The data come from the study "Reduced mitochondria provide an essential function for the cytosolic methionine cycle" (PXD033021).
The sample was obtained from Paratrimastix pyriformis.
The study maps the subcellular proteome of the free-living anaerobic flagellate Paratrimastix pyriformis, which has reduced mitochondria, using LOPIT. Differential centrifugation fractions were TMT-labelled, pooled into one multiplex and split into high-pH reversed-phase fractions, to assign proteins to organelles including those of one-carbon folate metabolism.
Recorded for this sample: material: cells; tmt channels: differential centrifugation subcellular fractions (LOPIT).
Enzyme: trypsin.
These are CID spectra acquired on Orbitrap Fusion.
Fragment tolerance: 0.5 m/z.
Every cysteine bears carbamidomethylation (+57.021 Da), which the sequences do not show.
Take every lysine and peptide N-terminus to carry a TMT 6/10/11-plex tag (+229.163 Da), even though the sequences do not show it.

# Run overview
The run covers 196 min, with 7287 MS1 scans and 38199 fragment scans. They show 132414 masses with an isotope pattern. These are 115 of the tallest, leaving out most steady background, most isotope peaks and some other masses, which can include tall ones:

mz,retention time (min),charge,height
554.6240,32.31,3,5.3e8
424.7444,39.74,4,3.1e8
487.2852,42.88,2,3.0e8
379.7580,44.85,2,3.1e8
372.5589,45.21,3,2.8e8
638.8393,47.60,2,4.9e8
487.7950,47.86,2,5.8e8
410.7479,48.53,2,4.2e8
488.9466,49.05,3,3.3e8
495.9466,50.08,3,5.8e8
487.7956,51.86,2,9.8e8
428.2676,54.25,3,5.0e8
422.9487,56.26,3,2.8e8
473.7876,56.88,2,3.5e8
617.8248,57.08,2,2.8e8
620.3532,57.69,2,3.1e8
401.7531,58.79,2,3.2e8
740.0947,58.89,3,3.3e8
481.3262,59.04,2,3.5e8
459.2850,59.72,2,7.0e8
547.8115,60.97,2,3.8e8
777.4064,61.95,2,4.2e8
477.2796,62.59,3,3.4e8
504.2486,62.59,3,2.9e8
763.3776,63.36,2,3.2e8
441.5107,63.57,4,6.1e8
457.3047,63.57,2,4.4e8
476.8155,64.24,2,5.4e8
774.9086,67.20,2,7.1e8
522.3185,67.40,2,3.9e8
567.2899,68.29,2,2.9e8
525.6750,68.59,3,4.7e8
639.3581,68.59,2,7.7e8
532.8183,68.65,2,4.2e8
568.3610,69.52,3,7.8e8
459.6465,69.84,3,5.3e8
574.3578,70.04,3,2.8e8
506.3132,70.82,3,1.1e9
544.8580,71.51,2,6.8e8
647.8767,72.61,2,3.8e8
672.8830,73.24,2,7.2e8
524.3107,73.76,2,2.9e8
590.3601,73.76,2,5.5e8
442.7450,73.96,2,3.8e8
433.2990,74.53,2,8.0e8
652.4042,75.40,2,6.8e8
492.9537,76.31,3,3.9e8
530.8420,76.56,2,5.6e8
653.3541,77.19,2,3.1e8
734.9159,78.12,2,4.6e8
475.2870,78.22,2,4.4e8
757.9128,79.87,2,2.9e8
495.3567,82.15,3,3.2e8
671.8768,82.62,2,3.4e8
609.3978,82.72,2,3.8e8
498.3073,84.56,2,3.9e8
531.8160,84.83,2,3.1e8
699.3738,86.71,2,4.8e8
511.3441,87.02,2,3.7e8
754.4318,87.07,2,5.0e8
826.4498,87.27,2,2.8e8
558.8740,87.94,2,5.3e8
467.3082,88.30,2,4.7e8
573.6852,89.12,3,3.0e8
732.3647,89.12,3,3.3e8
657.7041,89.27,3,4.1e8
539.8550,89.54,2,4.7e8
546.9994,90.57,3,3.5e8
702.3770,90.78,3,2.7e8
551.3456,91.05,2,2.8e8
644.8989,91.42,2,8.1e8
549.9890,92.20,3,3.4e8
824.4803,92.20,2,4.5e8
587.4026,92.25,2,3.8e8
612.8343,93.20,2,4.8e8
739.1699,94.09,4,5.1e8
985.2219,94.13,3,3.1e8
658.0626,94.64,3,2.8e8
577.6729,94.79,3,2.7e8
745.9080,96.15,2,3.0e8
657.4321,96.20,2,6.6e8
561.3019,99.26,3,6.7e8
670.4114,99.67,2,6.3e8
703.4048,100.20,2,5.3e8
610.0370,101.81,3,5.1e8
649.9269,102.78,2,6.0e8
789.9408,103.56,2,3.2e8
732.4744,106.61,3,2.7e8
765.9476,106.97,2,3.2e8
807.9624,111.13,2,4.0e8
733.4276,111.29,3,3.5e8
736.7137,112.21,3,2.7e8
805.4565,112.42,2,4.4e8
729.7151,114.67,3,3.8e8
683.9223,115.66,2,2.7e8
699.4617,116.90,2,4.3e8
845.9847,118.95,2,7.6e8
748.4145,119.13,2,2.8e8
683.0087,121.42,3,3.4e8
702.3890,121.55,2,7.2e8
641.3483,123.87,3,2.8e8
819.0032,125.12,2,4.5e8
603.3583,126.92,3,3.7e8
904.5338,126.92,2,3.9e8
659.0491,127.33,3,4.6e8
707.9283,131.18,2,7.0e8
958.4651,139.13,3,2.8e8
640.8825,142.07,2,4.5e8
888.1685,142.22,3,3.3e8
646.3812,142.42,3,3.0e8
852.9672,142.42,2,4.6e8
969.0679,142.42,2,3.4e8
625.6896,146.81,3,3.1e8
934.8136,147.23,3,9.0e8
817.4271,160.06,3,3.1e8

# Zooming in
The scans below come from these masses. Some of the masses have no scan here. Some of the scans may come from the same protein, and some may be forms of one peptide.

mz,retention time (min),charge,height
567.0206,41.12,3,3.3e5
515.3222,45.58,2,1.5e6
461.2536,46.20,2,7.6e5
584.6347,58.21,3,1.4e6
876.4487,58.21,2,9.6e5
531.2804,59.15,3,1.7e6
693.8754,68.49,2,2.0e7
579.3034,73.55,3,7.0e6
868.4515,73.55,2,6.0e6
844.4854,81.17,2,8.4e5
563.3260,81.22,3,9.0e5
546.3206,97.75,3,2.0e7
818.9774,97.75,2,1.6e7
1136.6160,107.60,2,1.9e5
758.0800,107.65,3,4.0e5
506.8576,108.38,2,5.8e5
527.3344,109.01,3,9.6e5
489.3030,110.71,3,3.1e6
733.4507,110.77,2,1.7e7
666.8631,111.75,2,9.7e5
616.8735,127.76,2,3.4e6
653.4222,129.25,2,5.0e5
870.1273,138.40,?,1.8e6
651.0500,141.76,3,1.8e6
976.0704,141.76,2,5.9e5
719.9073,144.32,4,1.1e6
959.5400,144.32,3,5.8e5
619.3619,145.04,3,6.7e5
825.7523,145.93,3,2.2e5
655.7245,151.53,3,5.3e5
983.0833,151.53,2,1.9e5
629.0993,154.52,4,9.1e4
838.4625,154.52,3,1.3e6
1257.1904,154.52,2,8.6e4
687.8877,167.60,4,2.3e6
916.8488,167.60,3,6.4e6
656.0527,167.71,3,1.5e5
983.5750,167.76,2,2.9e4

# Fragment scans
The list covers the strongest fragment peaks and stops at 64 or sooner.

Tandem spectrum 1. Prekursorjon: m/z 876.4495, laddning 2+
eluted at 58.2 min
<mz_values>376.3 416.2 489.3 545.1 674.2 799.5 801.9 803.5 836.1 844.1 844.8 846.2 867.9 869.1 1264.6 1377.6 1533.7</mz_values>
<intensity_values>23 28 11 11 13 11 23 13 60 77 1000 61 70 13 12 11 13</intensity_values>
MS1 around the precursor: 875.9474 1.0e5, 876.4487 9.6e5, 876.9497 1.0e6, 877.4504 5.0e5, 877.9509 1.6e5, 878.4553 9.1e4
Identified fragments: 376.3: y1+, 416.2: b2+, 489.3: y2+, 545.1: b3+, 674.2: b4+
Sequence: ADEEM(ox)ENAQIK (90%)
Protein: Actin-related protein 2 (PAPYR_10373, A0ABQ8U604)

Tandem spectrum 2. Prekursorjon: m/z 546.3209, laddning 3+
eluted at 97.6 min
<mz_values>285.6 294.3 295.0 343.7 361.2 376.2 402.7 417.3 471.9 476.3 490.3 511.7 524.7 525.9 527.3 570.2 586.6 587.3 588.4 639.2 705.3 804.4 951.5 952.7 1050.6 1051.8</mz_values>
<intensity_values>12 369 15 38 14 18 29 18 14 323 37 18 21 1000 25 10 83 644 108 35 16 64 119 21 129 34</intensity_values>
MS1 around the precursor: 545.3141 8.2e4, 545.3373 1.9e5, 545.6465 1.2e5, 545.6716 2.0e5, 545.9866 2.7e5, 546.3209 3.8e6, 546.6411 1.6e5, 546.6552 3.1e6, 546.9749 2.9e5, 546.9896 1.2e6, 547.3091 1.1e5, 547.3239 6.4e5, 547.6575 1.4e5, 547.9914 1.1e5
Identified fragments: 294.3: y3++, 343.7: y4++, 376.2: y1+, 402.7: b5++, 476.3: b6++, 490.3: y2+, 525.9: b7++, 587.3: y3+, 588.4: y3+ 13C, 804.4: b5+, 951.5: b6+, 1050.6: b7+, 1051.8: b7+ 13C
Sequence: NTPYVFVPNK (99%)
Protein: 13 kDa ribonucleoprotein-associated protein (PAPYR_1840, A0ABQ8USA7)

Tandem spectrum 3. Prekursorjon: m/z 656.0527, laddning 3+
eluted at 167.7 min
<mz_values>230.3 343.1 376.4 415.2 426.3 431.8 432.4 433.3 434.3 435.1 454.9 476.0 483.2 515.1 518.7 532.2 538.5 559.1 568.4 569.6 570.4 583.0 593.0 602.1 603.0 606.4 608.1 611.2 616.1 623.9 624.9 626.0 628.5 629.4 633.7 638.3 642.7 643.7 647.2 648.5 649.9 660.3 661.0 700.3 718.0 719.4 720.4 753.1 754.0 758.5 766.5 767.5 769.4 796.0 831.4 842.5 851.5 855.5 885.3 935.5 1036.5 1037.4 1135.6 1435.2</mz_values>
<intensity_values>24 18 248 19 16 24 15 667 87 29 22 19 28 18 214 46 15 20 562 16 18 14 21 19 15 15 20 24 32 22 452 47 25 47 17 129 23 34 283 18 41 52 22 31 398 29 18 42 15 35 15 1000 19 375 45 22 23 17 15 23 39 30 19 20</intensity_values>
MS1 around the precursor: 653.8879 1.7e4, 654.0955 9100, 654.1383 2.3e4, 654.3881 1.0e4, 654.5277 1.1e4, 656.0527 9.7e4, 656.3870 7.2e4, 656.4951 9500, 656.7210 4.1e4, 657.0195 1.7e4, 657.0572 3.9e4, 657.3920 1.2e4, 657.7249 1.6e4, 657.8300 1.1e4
Identified fragments: 376.4: y1+, 433.3: y2+, 434.3: y2+ 13C, 483.2: b7++, 518.7: b8++, 532.2: y3+, 568.4: b9++, 624.9: b10++, 629.4: y4-H2O+, 647.2: y4+, 660.3: b11++, 700.3: y5-H2O+, 718.0: b12++, 758.5: b13-H2O++, 767.5: b13++, 796.0: b14++, 831.4: y6+, 851.5: b5+, 1036.5: b8+, 1037.4: b8+ 13C
Sequence: N(deam)FVFLGGAVLADVGK (85%)
Protein: Actin-related protein 2 (PAPYR_10373, A0ABQ8U604)

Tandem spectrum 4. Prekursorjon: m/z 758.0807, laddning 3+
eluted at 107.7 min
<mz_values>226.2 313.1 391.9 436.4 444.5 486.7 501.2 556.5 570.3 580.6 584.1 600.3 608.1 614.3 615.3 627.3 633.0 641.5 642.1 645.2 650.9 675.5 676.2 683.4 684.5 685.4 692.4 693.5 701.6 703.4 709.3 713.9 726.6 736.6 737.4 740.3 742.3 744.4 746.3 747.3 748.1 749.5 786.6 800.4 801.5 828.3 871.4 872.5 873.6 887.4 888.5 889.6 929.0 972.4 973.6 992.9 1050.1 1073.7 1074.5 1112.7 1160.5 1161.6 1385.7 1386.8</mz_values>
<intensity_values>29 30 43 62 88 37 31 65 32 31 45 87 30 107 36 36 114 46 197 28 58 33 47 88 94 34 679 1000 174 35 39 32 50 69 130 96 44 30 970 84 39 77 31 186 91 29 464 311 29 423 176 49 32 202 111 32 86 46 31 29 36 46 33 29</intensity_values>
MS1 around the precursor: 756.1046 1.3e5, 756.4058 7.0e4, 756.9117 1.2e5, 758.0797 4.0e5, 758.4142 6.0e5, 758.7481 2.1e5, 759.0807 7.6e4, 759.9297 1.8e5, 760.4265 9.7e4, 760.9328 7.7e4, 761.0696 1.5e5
Identified fragments: 444.5: b7++, 486.7: y8++, 501.2: b3+, 600.3: b10++, 614.3: b4+, 615.3: b4+ 13C, 627.3: y5-H2O+, 645.2: y5+, 650.9: b11++, 683.4: b5-H2O+, 684.5: y12-H2O++, 692.4: b12-H2O++, 693.5: y12++, 701.6: b12++, 786.6: y14++, 800.4: b6+, 801.5: b6+ 13C, 871.4: y7+, 872.5: y7+ 13C, 887.4: b7+, 888.5: b7+ 13C, 972.4: y8+, 973.6: y8+ 13C, 992.9: b17++, 1112.7: b9+, 1160.5: y10+, 1385.7: y12+, 1386.8: y12+ 13C
Sequence: SLAISVSPQSTTPEEEVIR (99%)
Protein: TmcB/TmcC TPR repeats domain-containing protein (PAPYR_9427, A0ABQ8U8C6)

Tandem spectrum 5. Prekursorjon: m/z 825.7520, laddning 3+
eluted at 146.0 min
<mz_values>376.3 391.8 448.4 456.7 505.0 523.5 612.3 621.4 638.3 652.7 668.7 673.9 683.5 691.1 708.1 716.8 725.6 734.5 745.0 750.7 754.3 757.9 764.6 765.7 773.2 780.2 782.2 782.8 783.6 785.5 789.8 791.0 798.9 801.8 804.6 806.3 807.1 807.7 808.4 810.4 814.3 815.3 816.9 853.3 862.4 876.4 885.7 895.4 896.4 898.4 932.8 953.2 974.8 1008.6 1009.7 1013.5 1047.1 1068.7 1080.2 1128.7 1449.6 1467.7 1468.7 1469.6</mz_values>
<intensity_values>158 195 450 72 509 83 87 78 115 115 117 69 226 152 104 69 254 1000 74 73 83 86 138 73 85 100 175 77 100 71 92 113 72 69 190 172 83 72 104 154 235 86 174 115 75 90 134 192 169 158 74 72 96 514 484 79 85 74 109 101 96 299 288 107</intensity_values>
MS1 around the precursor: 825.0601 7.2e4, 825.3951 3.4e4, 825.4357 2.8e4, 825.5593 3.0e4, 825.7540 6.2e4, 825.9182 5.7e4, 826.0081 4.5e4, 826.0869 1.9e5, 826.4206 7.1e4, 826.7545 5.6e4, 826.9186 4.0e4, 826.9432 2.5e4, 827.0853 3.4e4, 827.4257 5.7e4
Identified fragments: none made
Sequence: no confident match

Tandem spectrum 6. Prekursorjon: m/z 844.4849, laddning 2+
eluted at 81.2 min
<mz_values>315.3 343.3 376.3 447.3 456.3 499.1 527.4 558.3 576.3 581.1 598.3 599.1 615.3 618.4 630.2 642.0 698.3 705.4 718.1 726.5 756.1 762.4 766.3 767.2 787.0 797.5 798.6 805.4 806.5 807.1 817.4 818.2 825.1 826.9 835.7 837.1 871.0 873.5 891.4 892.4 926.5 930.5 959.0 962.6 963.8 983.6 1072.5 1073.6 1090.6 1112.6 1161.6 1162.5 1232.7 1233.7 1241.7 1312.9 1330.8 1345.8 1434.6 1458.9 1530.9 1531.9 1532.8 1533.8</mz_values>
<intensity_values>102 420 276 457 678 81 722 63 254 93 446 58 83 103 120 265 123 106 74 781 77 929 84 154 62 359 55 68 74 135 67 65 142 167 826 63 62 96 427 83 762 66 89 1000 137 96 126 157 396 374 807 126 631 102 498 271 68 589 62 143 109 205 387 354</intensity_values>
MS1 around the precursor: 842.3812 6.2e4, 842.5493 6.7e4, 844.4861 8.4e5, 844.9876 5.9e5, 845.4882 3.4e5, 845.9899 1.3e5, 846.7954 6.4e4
Identified fragments: 315.3: a1+, 343.3: b1+, 376.3: y1+, 447.3: y2+, 456.3: b2+, 527.4: b3+, 558.3: y3-H2O+, 576.3: y3+, 598.3: b4+, 599.1: b4+ 13C, 705.4: y4+, 726.5: b5+, 762.4: y5+, 797.5: b6+, 798.6: b6+ 13C, 835.7: parent-H2O++, 873.5: y6-H2O+, 891.4: y6+, 892.4: y6+ 13C, 926.5: b7+, 962.6: y7+, 983.6: b8+, 1072.5: y8-H2O+, 1073.6: y8-NH3+, 1090.6: y8+, 1112.6: b9+, 1161.6: y9+, 1162.5: y9+ 13C, 1232.7: y10+, 1233.7: y10+ 13C, 1241.7: b10+, 1345.8: y11+
Sequence: LLAAQAEGEEAK (99%)
Protein: tRNA (Guanine-N(7)-)-methyltransferase subunit TRM82 (PAPYR_9392, A0ABQ8U8L1)

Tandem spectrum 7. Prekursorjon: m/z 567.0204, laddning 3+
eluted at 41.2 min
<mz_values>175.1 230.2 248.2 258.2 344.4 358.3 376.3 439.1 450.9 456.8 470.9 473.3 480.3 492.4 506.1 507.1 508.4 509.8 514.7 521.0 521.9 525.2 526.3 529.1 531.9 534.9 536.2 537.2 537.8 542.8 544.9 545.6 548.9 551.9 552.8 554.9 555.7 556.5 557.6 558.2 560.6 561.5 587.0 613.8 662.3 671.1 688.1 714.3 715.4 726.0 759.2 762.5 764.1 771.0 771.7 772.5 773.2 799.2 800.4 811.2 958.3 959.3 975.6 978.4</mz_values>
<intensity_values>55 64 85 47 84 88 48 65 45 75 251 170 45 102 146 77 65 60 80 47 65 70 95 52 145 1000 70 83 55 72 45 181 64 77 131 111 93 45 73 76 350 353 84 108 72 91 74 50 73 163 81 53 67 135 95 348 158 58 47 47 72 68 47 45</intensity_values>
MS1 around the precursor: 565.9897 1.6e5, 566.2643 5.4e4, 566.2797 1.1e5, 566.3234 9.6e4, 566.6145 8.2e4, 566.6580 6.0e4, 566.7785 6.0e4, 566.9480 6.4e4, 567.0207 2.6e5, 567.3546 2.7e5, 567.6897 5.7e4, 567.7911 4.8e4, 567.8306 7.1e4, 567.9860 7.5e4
Identified fragments: 358.3: y1-H2O+ or b2++, 376.3: y1+, 470.9: b4++, 473.3: y2+, 506.1: b5++, 560.6: y3+, 613.8: b7++, 715.4: b2+, 759.2: y5+
Sequence: KQPQAQSPK (95%)
Protein: Ribosome assembly protein Noc2 (PAPYR_4195, A0ABQ8UNC4)

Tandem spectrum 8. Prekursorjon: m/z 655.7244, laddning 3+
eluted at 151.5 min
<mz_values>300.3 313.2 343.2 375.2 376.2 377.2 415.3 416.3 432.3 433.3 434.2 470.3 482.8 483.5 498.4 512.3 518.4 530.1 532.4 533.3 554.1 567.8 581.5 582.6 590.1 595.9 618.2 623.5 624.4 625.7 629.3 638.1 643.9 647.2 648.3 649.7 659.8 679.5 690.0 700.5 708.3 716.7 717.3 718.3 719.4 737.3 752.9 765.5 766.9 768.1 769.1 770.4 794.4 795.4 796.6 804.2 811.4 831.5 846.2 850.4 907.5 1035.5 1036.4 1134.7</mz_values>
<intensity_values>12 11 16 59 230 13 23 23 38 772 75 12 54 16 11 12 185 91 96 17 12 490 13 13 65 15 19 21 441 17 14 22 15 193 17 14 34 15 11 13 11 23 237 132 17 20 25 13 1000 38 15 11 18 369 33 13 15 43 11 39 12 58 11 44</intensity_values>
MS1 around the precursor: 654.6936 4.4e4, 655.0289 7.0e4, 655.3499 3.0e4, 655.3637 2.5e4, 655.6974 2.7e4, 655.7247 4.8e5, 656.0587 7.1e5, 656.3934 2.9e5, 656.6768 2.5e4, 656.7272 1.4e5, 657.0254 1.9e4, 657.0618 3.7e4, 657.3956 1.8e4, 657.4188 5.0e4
Compared with scan 3, this peptide measures about 0.98 Da lighter. The peaks in common include that scan's b8++, b10++, b11++, y1+, y2+, y3+, y4+ and y6+.
Identified fragments: 376.2: y1+, 377.2: y1+ 13C, 415.3: y2-H2O+, 433.3: y2+, 434.2: y2+ 13C, 482.8: b7++, 518.4: b8++, 530.1: y9++, 532.4: y3+, 533.3: y3+ 13C, 567.8: b9++, 590.1: b3+, 624.4: b10++, 647.2: y4+, 648.3: y4+ 13C, 659.8: b11++, 717.3: b12++, 766.9: b13++, 795.4: b14++, 831.5: y6+, 850.4: b5+, 1035.5: b8+, 1036.4: b8+ 13C, 1134.7: b9+
Sequence: NFVFLGGAVLADVGK (99%)
Protein: Actin-related protein 2 (PAPYR_10373, A0ABQ8U604)

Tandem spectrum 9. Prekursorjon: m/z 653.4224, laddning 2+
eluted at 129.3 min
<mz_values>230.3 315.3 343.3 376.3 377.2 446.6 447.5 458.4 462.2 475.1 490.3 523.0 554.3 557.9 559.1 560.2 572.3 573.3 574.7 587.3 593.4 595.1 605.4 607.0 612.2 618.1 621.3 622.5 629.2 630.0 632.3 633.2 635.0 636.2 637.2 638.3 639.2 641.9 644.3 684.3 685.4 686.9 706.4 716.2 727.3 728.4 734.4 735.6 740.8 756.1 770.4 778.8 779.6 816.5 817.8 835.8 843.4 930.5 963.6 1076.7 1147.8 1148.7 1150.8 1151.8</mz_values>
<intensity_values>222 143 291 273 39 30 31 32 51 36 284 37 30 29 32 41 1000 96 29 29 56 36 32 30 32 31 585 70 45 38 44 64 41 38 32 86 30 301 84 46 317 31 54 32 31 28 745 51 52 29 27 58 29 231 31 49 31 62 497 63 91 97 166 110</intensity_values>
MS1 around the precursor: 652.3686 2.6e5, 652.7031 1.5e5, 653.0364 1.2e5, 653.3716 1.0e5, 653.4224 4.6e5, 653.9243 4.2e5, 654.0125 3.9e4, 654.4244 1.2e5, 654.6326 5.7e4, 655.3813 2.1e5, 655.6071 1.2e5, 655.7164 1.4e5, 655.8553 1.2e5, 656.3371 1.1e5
Identified fragments: 315.3: a1+, 343.3: b1+, 376.3: y1+, 377.2: y1+ 13C, 462.2: a2+, 490.3: b2+, 554.3: y3-H2O+, 572.3: y3+, 573.3: y3+ 13C, 593.4: a3+, 621.3: b3+, 644.3: parent-H2O++, 685.4: y4+, 706.4: a4+, 734.4: b4+, 735.6: b4+ 13C, 816.5: y5+, 930.5: b6+, 963.6: y6+
Sequence: IFMLPVK (99%)
Protein: RNA-binding protein (PAPYR_3612, A0ABQ8UN51)

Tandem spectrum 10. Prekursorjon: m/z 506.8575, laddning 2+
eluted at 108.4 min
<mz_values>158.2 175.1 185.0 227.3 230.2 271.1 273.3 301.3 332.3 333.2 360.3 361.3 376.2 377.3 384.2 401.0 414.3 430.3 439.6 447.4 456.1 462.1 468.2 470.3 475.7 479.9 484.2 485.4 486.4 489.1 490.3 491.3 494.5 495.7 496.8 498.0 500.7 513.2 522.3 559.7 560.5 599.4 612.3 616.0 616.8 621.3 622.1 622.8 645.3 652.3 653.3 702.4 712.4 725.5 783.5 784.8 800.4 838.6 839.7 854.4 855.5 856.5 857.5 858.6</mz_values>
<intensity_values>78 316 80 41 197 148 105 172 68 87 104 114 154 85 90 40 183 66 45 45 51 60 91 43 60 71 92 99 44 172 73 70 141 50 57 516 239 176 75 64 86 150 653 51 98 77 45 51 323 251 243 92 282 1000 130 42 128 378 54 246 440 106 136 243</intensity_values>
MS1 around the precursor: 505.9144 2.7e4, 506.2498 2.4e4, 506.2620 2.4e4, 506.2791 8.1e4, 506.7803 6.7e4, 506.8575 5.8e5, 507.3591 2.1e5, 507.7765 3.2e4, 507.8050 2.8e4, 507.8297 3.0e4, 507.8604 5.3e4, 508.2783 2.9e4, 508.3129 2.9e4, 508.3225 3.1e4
Identified fragments: 158.2: y1-NH3+, 175.1: y1+, 271.1: y2-NH3+, 273.3: a1+, 301.3: b1+, 384.2: y3-NH3+, 485.4: a3+, 498.0: parent-H2O++, 513.2: b3+, 612.3: b4+, 712.4: y6+, 725.5: b5+, 838.6: b6+, 839.7: b6+ 13C
Sequence: AVLVLIR (55%)
Protein: TmcB/TmcC TPR repeats domain-containing protein (PAPYR_9427, A0ABQ8U8C6), if the peptide is right

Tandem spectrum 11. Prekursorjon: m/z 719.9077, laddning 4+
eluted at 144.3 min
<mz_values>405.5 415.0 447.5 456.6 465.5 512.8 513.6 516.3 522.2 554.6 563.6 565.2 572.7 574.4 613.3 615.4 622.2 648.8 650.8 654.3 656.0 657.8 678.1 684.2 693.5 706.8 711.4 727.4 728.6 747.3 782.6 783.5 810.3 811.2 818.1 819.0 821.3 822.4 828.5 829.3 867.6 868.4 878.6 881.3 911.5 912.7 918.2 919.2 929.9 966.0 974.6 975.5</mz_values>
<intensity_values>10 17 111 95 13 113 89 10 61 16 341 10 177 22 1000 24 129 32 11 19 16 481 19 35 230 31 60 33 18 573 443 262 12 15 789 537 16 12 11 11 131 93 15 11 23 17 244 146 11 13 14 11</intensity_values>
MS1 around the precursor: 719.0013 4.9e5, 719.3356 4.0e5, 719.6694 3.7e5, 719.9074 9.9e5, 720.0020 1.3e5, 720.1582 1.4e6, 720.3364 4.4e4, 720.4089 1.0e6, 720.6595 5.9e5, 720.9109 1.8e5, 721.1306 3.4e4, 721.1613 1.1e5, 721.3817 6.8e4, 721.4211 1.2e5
Identified fragments: 572.7: b9++ or y17-H2O+++, 622.2: b10++, 727.4: b5+, 728.6: b5+ 13C, 747.3: y14++, 782.6: y15++, 818.1: y16++, 867.6: y17++, 911.5: b7-H2O+, 918.2: y18++
Sequence: VTALITTLTVAAPDQATVAALQDAHR (90%)
Protein: tRNA (Guanine-N(7)-)-methyltransferase subunit TRM82 (PAPYR_9392, A0ABQ8U8L1)

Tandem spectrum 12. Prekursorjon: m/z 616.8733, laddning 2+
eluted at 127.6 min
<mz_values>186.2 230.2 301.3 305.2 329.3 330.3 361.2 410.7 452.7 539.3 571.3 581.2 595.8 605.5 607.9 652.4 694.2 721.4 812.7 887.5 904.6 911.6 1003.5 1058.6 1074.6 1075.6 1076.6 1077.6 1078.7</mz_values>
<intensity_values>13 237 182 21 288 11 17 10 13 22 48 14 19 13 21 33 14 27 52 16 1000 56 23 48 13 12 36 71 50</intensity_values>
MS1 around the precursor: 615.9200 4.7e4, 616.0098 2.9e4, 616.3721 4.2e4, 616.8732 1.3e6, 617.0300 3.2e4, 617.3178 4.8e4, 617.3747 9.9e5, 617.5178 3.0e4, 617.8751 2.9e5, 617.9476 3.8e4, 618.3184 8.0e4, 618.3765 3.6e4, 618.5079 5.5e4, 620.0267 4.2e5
Identified fragments: 301.3: a1+, 305.2: y2-NH3+, 329.3: b1+, 539.3: b3+, 607.9: parent-H2O++, 652.4: b4+, 812.7: b5+, 904.6: y7+, 911.6: b6+, 1058.6: b7+
Sequence: VPLLCVFR (99%)
Protein: tRNA (Guanine-N(7)-)-methyltransferase subunit TRM82 (PAPYR_9392, A0ABQ8U8L1)

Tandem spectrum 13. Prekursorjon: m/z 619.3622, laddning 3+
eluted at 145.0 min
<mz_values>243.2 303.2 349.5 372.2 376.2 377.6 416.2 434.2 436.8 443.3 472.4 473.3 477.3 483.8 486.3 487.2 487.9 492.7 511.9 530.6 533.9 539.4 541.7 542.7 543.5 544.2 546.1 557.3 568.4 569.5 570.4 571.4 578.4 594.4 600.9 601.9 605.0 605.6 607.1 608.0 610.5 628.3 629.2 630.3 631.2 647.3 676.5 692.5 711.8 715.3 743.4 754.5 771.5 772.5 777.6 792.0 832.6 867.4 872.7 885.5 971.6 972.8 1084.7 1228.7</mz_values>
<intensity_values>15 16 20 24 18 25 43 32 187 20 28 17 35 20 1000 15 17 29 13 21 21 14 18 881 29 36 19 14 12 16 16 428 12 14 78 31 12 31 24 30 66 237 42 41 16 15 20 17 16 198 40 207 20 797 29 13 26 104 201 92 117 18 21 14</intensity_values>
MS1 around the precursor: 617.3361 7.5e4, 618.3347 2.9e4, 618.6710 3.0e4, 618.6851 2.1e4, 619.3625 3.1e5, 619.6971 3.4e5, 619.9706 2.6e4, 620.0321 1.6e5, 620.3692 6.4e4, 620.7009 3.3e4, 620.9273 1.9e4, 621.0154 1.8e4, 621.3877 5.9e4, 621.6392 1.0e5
Identified fragments: 416.2: y3+, 434.2: y8-H2O++, 436.8: b6++, 477.3: b7-H2O++, 486.3: b7++, 492.7: y9++, 533.9: b8-H2O++, 542.7: b8++, 571.4: b9++, 628.3: y5+, 629.2: y5+ 13C, 715.3: y6+, 743.4: b5+, 772.5: y7+, 777.6: b13++, 832.6: b14-H2O++, 867.4: y8-H2O+, 872.7: b6+, 885.5: y8+, 971.6: b7+, 1084.7: b8+, 1228.7: b10+
Sequence: SSLLLEVLGSPDLQR (99%)
Protein: Ribosome assembly protein Noc2 (PAPYR_4195, A0ABQ8UNC4)

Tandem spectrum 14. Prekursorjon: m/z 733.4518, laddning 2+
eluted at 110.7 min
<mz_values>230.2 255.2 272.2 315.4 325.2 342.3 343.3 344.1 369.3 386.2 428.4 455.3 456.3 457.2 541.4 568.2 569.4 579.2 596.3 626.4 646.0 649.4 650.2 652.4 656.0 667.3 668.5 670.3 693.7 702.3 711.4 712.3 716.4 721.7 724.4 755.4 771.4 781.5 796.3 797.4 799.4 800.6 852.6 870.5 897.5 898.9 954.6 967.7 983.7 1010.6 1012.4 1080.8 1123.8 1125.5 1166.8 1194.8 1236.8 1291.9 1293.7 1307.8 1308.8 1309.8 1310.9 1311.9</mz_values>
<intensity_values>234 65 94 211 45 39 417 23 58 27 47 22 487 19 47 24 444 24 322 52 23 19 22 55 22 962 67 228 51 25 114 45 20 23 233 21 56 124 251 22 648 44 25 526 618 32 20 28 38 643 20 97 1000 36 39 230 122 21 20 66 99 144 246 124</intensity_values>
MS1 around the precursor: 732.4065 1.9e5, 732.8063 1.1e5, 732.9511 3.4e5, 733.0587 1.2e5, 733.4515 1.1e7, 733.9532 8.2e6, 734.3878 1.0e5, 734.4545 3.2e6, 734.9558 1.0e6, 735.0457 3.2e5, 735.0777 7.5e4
Identified fragments: 255.2: y2-NH3+, 272.2: y2+, 315.4: a1+, 343.3: b1+, 369.3: y3-NH3+, 386.2: y3+, 428.4: a2+, 456.3: b2+, 457.2: b2+ 13C, 541.4: a3+, 569.4: b3+, 596.3: y5+, 649.4: y6-H2O+, 652.4: b4-H2O+, 667.3: y6+, 670.3: b4+, 724.4: parent-H2O++, 781.5: b5-H2O+, 796.3: y7+, 797.4: y7+ 13C, 799.4: b5+, 800.6: b5+ 13C, 852.6: b6-H2O+, 870.5: b6+, 897.5: y8+, 967.7: b7+, 1010.6: y9+, 1080.8: b8+, 1123.8: y10+, 1194.8: b9+, 1291.9: b10+
Sequence: ILLTEAPLNPR (99%)
Protein: Actin-related protein 2 (PAPYR_10373, A0ABQ8U604)

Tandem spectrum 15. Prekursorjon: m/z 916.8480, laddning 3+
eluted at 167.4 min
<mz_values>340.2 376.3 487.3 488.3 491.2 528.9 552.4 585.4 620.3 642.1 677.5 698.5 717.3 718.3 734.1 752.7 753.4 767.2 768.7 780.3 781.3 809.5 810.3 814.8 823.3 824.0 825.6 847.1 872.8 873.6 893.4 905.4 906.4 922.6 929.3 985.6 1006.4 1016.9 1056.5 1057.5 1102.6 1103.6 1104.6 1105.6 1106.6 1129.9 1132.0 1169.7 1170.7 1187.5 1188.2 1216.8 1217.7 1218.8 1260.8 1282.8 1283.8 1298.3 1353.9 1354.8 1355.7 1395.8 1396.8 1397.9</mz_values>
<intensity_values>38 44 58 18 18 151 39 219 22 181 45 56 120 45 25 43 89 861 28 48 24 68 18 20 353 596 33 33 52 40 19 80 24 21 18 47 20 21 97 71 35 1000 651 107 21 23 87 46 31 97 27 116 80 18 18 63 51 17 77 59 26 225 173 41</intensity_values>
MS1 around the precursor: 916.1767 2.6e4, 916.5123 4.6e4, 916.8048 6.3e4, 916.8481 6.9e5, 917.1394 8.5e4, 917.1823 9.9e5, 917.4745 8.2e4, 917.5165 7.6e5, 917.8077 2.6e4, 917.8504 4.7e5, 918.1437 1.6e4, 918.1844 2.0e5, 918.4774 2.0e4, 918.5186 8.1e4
Identified fragments: 376.3: y1+, 487.3: b3+, 488.3: b3+ 13C, 528.9: b8++, 552.4: y7++, 585.4: b9++, 620.3: y3+, 642.1: b10++, 677.5: y9++, 698.5: b11++, 717.3: b5+, 718.3: b5+ 13C, 734.1: y10++, 767.2: b12++, 780.3: y4+, 781.3: y4+ 13C, 823.3: b13++, 847.1: y12++, 1006.4: y6+, 1016.9: y15++, 1056.5: b8+, 1057.5: b8+ 13C, 1103.6: y7+, 1104.6: y7+ 13C, 1129.9: b18++, 1132.0: y17++, 1169.7: b9+, 1170.7: b9+ 13C, 1187.5: b19++, 1216.8: y8+, 1217.7: y8+ 13C, 1282.8: b10+, 1283.8: b10+ 13C, 1353.9: y9+, 1354.8: y9+ 13C, 1395.8: b11+, 1396.8: b11+ 13C
Sequence: AADTEPLEILLHIPLLCEDK (99%)
Protein: 13 kDa ribonucleoprotein-associated protein (PAPYR_1840, A0ABQ8USA7)

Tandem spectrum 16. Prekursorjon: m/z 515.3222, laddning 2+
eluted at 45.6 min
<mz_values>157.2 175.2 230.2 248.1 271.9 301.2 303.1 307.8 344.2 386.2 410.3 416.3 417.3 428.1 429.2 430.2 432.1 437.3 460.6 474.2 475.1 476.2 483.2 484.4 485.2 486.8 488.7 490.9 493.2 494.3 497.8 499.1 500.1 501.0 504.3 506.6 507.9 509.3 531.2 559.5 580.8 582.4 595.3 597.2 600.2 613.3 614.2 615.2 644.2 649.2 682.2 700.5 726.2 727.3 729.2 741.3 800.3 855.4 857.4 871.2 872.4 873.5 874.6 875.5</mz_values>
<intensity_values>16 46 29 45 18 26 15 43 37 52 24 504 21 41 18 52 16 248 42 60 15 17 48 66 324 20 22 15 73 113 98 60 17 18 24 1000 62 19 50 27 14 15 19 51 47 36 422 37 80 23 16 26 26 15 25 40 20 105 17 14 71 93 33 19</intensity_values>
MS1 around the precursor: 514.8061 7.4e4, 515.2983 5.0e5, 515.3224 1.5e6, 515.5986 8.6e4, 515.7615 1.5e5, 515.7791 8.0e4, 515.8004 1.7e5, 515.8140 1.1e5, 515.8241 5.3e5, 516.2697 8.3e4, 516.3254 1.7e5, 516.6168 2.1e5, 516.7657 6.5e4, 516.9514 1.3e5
Identified fragments: 175.2: y1+, 386.2: b1+, 416.3: y4+, 417.3: y4+ 13C, 506.6: parent-H2O++, 531.2: y5+, 597.2: b3-NH3+, 614.2: b3+, 615.2: b3+ 13C, 644.2: y6+, 855.4: b6+
Sequence: RIDIAGR (90%)
Protein: Actin-related protein 2 (PAPYR_10373, A0ABQ8U604)

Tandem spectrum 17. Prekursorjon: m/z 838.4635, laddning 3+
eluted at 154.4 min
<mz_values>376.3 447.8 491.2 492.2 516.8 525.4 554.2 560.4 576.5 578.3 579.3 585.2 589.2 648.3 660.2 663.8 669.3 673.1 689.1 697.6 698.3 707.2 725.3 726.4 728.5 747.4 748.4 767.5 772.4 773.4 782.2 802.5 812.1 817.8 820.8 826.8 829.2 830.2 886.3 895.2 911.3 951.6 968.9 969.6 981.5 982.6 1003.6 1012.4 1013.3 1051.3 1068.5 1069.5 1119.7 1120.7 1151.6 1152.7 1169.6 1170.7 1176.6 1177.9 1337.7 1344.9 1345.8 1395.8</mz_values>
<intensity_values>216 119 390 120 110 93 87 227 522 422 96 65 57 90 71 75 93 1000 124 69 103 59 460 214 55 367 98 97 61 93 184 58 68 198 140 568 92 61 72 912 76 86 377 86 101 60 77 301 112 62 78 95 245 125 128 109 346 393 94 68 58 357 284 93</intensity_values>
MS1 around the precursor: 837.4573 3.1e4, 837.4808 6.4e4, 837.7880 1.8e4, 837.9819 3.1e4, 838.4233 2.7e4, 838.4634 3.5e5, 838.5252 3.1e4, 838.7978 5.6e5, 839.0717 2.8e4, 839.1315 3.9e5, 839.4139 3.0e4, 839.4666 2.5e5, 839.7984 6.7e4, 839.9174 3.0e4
Identified fragments: 376.3: y1+, 447.8: b6++, 491.2: y2+, 492.2: y2+ 13C, 578.3: y3+, 579.3: y3+ 13C, 648.3: b4+, 663.8: y11-H2O++, 669.3: b11++, 673.1: y11++, 689.1: b12-H2O++, 698.3: b12++, 725.3: y4+, 726.4: y4+ 13C, 747.4: b5+, 748.4: b5+ 13C, 782.2: b14++, 895.2: b16++, 951.6: y6+, 968.9: b17++, 981.5: b7+, 982.6: b7+ 13C, 1012.4: b18++, 1068.5: b8+, 1069.5: b19++, 1119.7: y8+, 1120.7: y8+ 13C, 1151.6: b9-H2O+, 1152.7: b9-H2O+ 13C, 1169.6: b9+, 1176.6: y9+, 1337.7: b11+, 1344.9: y11+, 1345.8: y11+ 13C
Sequence: ISSMVFSSTPAGPALLFSDK (99%)
Protein: tRNA (Guanine-N(7)-)-methyltransferase subunit TRM82 (PAPYR_9392, A0ABQ8U8L1)

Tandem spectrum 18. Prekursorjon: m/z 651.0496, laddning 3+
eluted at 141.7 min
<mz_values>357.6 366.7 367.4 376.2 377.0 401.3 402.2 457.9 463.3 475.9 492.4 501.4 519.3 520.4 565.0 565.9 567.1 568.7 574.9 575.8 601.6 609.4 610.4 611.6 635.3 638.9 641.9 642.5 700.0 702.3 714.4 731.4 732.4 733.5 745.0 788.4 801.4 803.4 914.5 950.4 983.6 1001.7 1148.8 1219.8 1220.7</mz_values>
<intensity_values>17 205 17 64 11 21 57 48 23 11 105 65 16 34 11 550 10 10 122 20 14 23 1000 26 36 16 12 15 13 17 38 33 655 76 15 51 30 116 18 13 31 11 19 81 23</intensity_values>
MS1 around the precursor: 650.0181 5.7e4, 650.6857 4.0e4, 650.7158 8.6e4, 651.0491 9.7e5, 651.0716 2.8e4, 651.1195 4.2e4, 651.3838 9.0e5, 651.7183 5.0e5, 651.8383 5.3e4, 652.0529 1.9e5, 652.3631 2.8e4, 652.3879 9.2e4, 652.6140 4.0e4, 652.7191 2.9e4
Identified fragments: 366.7: y5++, 376.2: y1+, 402.2: y6++, 457.9: b6++, 463.3: y2+, 492.4: b7-H2O++, 501.4: b7++, 520.4: y3+, 565.9: b8-H2O++, 574.9: b8++, 610.4: b9++, 635.3: y4+, 714.4: y5-H2O+, 731.4: y12++, 732.4: y5+, 733.5: y5+ 13C, 788.4: b13++, 801.4: b5+, 803.4: y6+, 983.6: b7-H2O+, 1219.8: b9+, 1220.7: b9+ 13C
Sequence: YPVLVLSFAPDGSK (99%)
Protein: tRNA (Guanine-N(7)-)-methyltransferase subunit TRM82 (PAPYR_9392, A0ABQ8U8L1)

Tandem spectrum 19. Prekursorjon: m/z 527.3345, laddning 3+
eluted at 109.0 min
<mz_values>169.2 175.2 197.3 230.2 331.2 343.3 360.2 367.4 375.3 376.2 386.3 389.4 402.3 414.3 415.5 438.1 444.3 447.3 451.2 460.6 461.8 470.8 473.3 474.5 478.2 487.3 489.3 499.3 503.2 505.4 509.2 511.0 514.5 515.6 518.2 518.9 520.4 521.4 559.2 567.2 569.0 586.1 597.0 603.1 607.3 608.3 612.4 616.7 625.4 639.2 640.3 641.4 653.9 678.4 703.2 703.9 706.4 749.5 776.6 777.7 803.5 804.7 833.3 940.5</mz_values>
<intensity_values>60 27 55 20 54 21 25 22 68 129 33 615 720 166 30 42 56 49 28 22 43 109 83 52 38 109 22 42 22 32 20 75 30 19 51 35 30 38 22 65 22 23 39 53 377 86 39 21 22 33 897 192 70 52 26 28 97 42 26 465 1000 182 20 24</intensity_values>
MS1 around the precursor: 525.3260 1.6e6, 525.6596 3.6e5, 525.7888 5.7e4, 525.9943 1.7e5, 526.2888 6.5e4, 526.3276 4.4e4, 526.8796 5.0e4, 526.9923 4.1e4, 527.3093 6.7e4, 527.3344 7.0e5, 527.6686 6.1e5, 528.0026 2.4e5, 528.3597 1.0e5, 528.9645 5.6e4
Identified fragments: 175.2: y1+, 331.2: y3+, 343.3: b1+, 386.3: a2+, 389.4: b5++, 402.3: y7++, 414.3: b2+, 415.5: b2+ 13C, 444.3: y4+, 470.8: y8++, 487.3: b7++, 569.0: b8++, 607.3: y5+, 608.3: y5+ 13C, 625.4: b9++, 640.3: b4+, 641.4: b4+ 13C, 653.9: b10++, 706.4: y6+, 777.7: b5+, 803.5: y7+, 804.7: y7+ 13C, 940.5: y8+
Sequence: LAILHPVYLGVR (99%)
Protein: Phosphatidylinositol glycan (PAPYR_10226, A0ABQ8U6F7)

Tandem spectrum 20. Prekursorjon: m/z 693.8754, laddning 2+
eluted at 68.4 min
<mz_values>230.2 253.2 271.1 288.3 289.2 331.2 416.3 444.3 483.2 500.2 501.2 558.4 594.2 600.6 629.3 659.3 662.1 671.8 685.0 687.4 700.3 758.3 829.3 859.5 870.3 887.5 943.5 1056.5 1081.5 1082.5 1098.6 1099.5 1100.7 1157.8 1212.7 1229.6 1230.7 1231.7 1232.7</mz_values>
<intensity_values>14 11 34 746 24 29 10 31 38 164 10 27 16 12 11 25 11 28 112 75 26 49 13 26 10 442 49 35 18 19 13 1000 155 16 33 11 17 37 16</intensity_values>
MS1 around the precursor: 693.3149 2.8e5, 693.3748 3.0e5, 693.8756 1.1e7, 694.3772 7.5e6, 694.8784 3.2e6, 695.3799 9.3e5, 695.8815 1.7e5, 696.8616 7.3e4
Identified fragments: 271.1: y2-NH3+, 288.3: y2+, 331.2: b1+, 416.3: a2+, 444.3: b2+, 483.2: y4-NH3+, 500.2: y4+, 501.2: y4+ 13C, 558.4: b3+, 659.3: a4+, 685.0: parent-H2O++, 687.4: b4+, 700.3: y6+, 758.3: b5+, 859.5: a6+, 887.5: b6+, 943.5: y8+, 1056.5: y9+, 1081.5: b8-H2O+, 1082.5: b8-NH3+, 1099.5: b8+, 1100.7: b8+ 13C, 1212.7: b9+
Sequence: TINEAEPDLR (99%)
Protein: Actin-related protein 2 (PAPYR_10373, A0ABQ8U604)

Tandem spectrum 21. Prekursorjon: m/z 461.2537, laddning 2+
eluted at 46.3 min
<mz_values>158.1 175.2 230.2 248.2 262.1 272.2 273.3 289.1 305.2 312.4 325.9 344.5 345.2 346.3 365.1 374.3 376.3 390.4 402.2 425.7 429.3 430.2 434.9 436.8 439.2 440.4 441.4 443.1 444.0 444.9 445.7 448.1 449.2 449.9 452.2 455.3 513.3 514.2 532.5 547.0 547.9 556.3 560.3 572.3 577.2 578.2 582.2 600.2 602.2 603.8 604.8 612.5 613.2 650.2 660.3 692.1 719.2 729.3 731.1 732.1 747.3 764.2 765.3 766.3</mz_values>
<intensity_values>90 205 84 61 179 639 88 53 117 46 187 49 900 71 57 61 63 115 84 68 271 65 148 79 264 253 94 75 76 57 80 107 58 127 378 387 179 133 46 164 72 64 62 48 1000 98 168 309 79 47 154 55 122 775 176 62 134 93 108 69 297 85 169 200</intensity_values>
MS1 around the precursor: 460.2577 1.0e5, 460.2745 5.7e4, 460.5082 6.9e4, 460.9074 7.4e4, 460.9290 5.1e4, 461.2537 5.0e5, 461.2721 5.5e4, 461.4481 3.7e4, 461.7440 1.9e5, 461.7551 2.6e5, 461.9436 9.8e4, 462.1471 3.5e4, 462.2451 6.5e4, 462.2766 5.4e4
Identified fragments: 175.2: y2+, 272.2: y3+, 289.1: y6++, 345.2: b1+, 452.2: parent-H2O++, 513.3: b3+, 577.2: y6+, 578.2: y6+ 13C, 650.2: b4+, 729.3: b5-H2O+, 747.3: b5+
Sequence: DPAHPGV (35%)
Protein: Uncharacterized protein (PAPYR_11493, A0ABQ8U2R3), if the peptide is right

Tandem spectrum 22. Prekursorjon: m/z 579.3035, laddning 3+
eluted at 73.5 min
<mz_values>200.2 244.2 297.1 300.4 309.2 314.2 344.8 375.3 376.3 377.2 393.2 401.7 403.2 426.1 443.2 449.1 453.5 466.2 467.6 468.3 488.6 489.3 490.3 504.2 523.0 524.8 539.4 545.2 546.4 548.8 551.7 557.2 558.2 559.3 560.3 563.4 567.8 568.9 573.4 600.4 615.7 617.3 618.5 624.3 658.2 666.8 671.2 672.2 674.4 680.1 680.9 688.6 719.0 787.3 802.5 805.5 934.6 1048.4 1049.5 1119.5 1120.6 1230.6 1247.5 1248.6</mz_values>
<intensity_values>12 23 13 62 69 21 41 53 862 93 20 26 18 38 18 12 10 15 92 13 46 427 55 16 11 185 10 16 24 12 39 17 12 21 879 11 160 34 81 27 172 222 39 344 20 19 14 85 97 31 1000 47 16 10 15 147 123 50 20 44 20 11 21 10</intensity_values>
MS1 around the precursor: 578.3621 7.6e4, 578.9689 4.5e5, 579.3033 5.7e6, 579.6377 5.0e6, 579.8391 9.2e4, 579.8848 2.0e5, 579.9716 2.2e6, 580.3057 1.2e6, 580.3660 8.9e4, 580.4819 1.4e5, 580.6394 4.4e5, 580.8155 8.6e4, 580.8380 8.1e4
Against scan 1, this peptide measures about 16.00 Da lighter. Shared peaks include that scan's b4+, y1+ and y2+.
Identified fragments: 309.2: y3++, 344.8: y4++, 376.3: y1+, 377.2: y1+ 13C, 401.7: y5++, 467.6: b6++, 489.3: y2+, 490.3: y2+ 13C, 524.8: b7++, 560.3: b8++, 573.4: parent-H2O+++, 600.4: y3-NH3+, 615.7: b9-H2O++ or b9-NH3++, 617.3: y3+, 618.5: y3+ 13C, 624.3: b9++, 672.2: b10-H2O++ or b10-NH3++, 674.4: b4+, 680.9: b10++, 688.6: y4+, 802.5: y5+, 805.5: b5+, 934.6: b6+, 1048.4: b7+, 1049.5: b7+ 13C, 1119.5: b8+, 1120.6: b8+ 13C, 1247.5: b9+, 1248.6: b9+ 13C
Sequence: ADEEMENAQIK (99%)
Protein: Actin-related protein 2 (PAPYR_10373, A0ABQ8U604)

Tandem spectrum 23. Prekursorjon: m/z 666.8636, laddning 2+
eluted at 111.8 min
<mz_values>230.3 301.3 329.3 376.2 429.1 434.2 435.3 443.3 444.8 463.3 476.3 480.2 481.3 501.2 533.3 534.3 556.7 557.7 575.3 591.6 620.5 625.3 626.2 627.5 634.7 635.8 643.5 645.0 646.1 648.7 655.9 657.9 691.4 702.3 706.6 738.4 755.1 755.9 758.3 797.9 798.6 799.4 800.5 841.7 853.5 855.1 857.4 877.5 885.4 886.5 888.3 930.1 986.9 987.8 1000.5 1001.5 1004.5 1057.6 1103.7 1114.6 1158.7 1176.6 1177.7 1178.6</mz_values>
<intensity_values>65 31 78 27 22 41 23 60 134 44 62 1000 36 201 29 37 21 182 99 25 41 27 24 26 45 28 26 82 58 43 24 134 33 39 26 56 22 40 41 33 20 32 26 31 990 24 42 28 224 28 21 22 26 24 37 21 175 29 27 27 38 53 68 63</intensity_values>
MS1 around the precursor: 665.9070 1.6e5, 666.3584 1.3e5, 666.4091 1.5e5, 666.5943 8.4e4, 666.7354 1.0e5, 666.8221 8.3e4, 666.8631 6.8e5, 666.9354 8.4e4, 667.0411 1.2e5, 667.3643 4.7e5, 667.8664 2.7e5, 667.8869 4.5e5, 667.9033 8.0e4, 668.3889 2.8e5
Identified fragments: 301.3: a1+, 329.3: b1+, 463.3: y4-NH3+, 476.3: b2+, 480.2: y4+, 481.3: y4+ 13C, 575.3: b3+, 657.9: parent-H2O++, 738.4: b4+, 758.3: y6+, 853.5: b5+, 857.4: y7+, 1000.5: b6+, 1001.5: b6+ 13C, 1004.5: y8+, 1057.6: b7+, 1158.7: b8+
Sequence: VFVYDFGTR (99%)
Protein: tRNA (Guanine-N(7)-)-methyltransferase subunit TRM82 (PAPYR_9392, A0ABQ8U8L1)

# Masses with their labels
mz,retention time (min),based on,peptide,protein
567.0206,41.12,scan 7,KQPQAQSPK,Ribosome assembly protein Noc2 (A0ABQ8UNC4)
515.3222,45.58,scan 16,RIDIAGR,Actin-related protein 2 (A0ABQ8U604)
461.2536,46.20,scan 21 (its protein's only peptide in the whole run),DPAHPGV (only a guess),"Uncharacterized protein (A0ABQ8U2R3), if the peptide is right (rests on one peptide)"
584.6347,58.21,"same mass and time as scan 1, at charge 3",ADEEM(ox)ENAQIK,Actin-related protein 2 (A0ABQ8U604)
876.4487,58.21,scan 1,ADEEM(ox)ENAQIK,Actin-related protein 2 (A0ABQ8U604)
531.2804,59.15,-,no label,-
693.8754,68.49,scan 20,TINEAEPDLR,Actin-related protein 2 (A0ABQ8U604)
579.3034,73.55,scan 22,ADEEMENAQIK,Actin-related protein 2 (A0ABQ8U604)
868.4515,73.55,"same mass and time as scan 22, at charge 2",ADEEMENAQIK,Actin-related protein 2 (A0ABQ8U604)
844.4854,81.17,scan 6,LLAAQAEGEEAK,tRNA (Guanine-N(7)-)-methyltransferase subunit TRM82 (A0ABQ8U8L1)
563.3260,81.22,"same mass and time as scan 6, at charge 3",LLAAQAEGEEAK,tRNA (Guanine-N(7)-)-methyltransferase subunit TRM82 (A0ABQ8U8L1)
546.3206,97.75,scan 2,NTPYVFVPNK,13 kDa ribonucleoprotein-associated protein (A0ABQ8USA7)
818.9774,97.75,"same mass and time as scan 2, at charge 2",NTPYVFVPNK,13 kDa ribonucleoprotein-associated protein (A0ABQ8USA7)
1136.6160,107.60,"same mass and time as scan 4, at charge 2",SLAISVSPQSTTPEEEVIR,TmcB/TmcC TPR repeats domain-containing protein (A0ABQ8U8C6)
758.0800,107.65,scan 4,SLAISVSPQSTTPEEEVIR,TmcB/TmcC TPR repeats domain-containing protein (A0ABQ8U8C6)
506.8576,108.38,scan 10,AVLVLIR (uncertain),"TmcB/TmcC TPR repeats domain-containing protein (A0ABQ8U8C6), if the peptide is right"
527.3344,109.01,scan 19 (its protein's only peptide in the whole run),LAILHPVYLGVR,Phosphatidylinositol glycan (A0ABQ8U6F7) (rests on one peptide)
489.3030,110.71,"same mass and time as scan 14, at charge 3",ILLTEAPLNPR,Actin-related protein 2 (A0ABQ8U604)
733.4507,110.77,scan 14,ILLTEAPLNPR,Actin-related protein 2 (A0ABQ8U604)
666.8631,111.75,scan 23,VFVYDFGTR,tRNA (Guanine-N(7)-)-methyltransferase subunit TRM82 (A0ABQ8U8L1)
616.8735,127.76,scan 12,VPLLCVFR,tRNA (Guanine-N(7)-)-methyltransferase subunit TRM82 (A0ABQ8U8L1)
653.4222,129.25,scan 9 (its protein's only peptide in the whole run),IFMLPVK,RNA-binding protein (A0ABQ8UN51) (rests on one peptide)
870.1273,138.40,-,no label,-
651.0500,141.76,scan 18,YPVLVLSFAPDGSK,tRNA (Guanine-N(7)-)-methyltransferase subunit TRM82 (A0ABQ8U8L1)
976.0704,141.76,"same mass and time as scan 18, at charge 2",YPVLVLSFAPDGSK,tRNA (Guanine-N(7)-)-methyltransferase subunit TRM82 (A0ABQ8U8L1)
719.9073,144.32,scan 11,VTALITTLTVAAPDQATVAALQDAHR,tRNA (Guanine-N(7)-)-methyltransferase subunit TRM82 (A0ABQ8U8L1)
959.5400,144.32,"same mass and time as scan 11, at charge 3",VTALITTLTVAAPDQATVAALQDAHR,tRNA (Guanine-N(7)-)-methyltransferase subunit TRM82 (A0ABQ8U8L1)
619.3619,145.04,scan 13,SSLLLEVLGSPDLQR,Ribosome assembly protein Noc2 (A0ABQ8UNC4)
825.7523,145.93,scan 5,no label,-
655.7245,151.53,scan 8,NFVFLGGAVLADVGK,Actin-related protein 2 (A0ABQ8U604)
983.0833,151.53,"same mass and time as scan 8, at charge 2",NFVFLGGAVLADVGK,Actin-related protein 2 (A0ABQ8U604)
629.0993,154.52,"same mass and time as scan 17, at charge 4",ISSMVFSSTPAGPALLFSDK,tRNA (Guanine-N(7)-)-methyltransferase subunit TRM82 (A0ABQ8U8L1)
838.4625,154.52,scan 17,ISSMVFSSTPAGPALLFSDK,tRNA (Guanine-N(7)-)-methyltransferase subunit TRM82 (A0ABQ8U8L1)
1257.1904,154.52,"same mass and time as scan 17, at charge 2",ISSMVFSSTPAGPALLFSDK,tRNA (Guanine-N(7)-)-methyltransferase subunit TRM82 (A0ABQ8U8L1)
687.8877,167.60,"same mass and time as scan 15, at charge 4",AADTEPLEILLHIPLLCEDK,13 kDa ribonucleoprotein-associated protein (A0ABQ8USA7)
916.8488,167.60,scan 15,AADTEPLEILLHIPLLCEDK,13 kDa ribonucleoprotein-associated protein (A0ABQ8USA7)
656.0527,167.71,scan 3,N(deam)FVFLGGAVLADVGK,Actin-related protein 2 (A0ABQ8U604)
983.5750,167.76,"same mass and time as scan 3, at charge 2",N(deam)FVFLGGAVLADVGK,Actin-related protein 2 (A0ABQ8U604)

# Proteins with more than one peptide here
- Scans 1, 3, 8, 14, 16, 20 and 22: 5 peptides of Actin-related protein 2 (PAPYR_10373, A0ABQ8U604). These scans cover residues 57-67, 119-129, 193-199, 297-306 and 364-378 of its 399 residues.
- Scans 2 and 15: 2 peptides of 13 kDa ribonucleoprotein-associated protein (PAPYR_1840, A0ABQ8USA7). These scans cover residues 55-84 of its 126 residues.
- Scans 6, 11, 12, 17, 18 and 23: 6 peptides of tRNA (Guanine-N(7)-)-methyltransferase subunit TRM82 (PAPYR_9392, A0ABQ8U8L1). These scans cover residues 4-17, 26-34, 113-132, 512-519, 537-562 and 613-624 of its 668 residues.
- Scans 7 and 13: 2 peptides of Ribosome assembly protein Noc2 (PAPYR_4195, A0ABQ8UNC4). These scans cover residues 470-484 and 1018-1026 of its 1037 residues.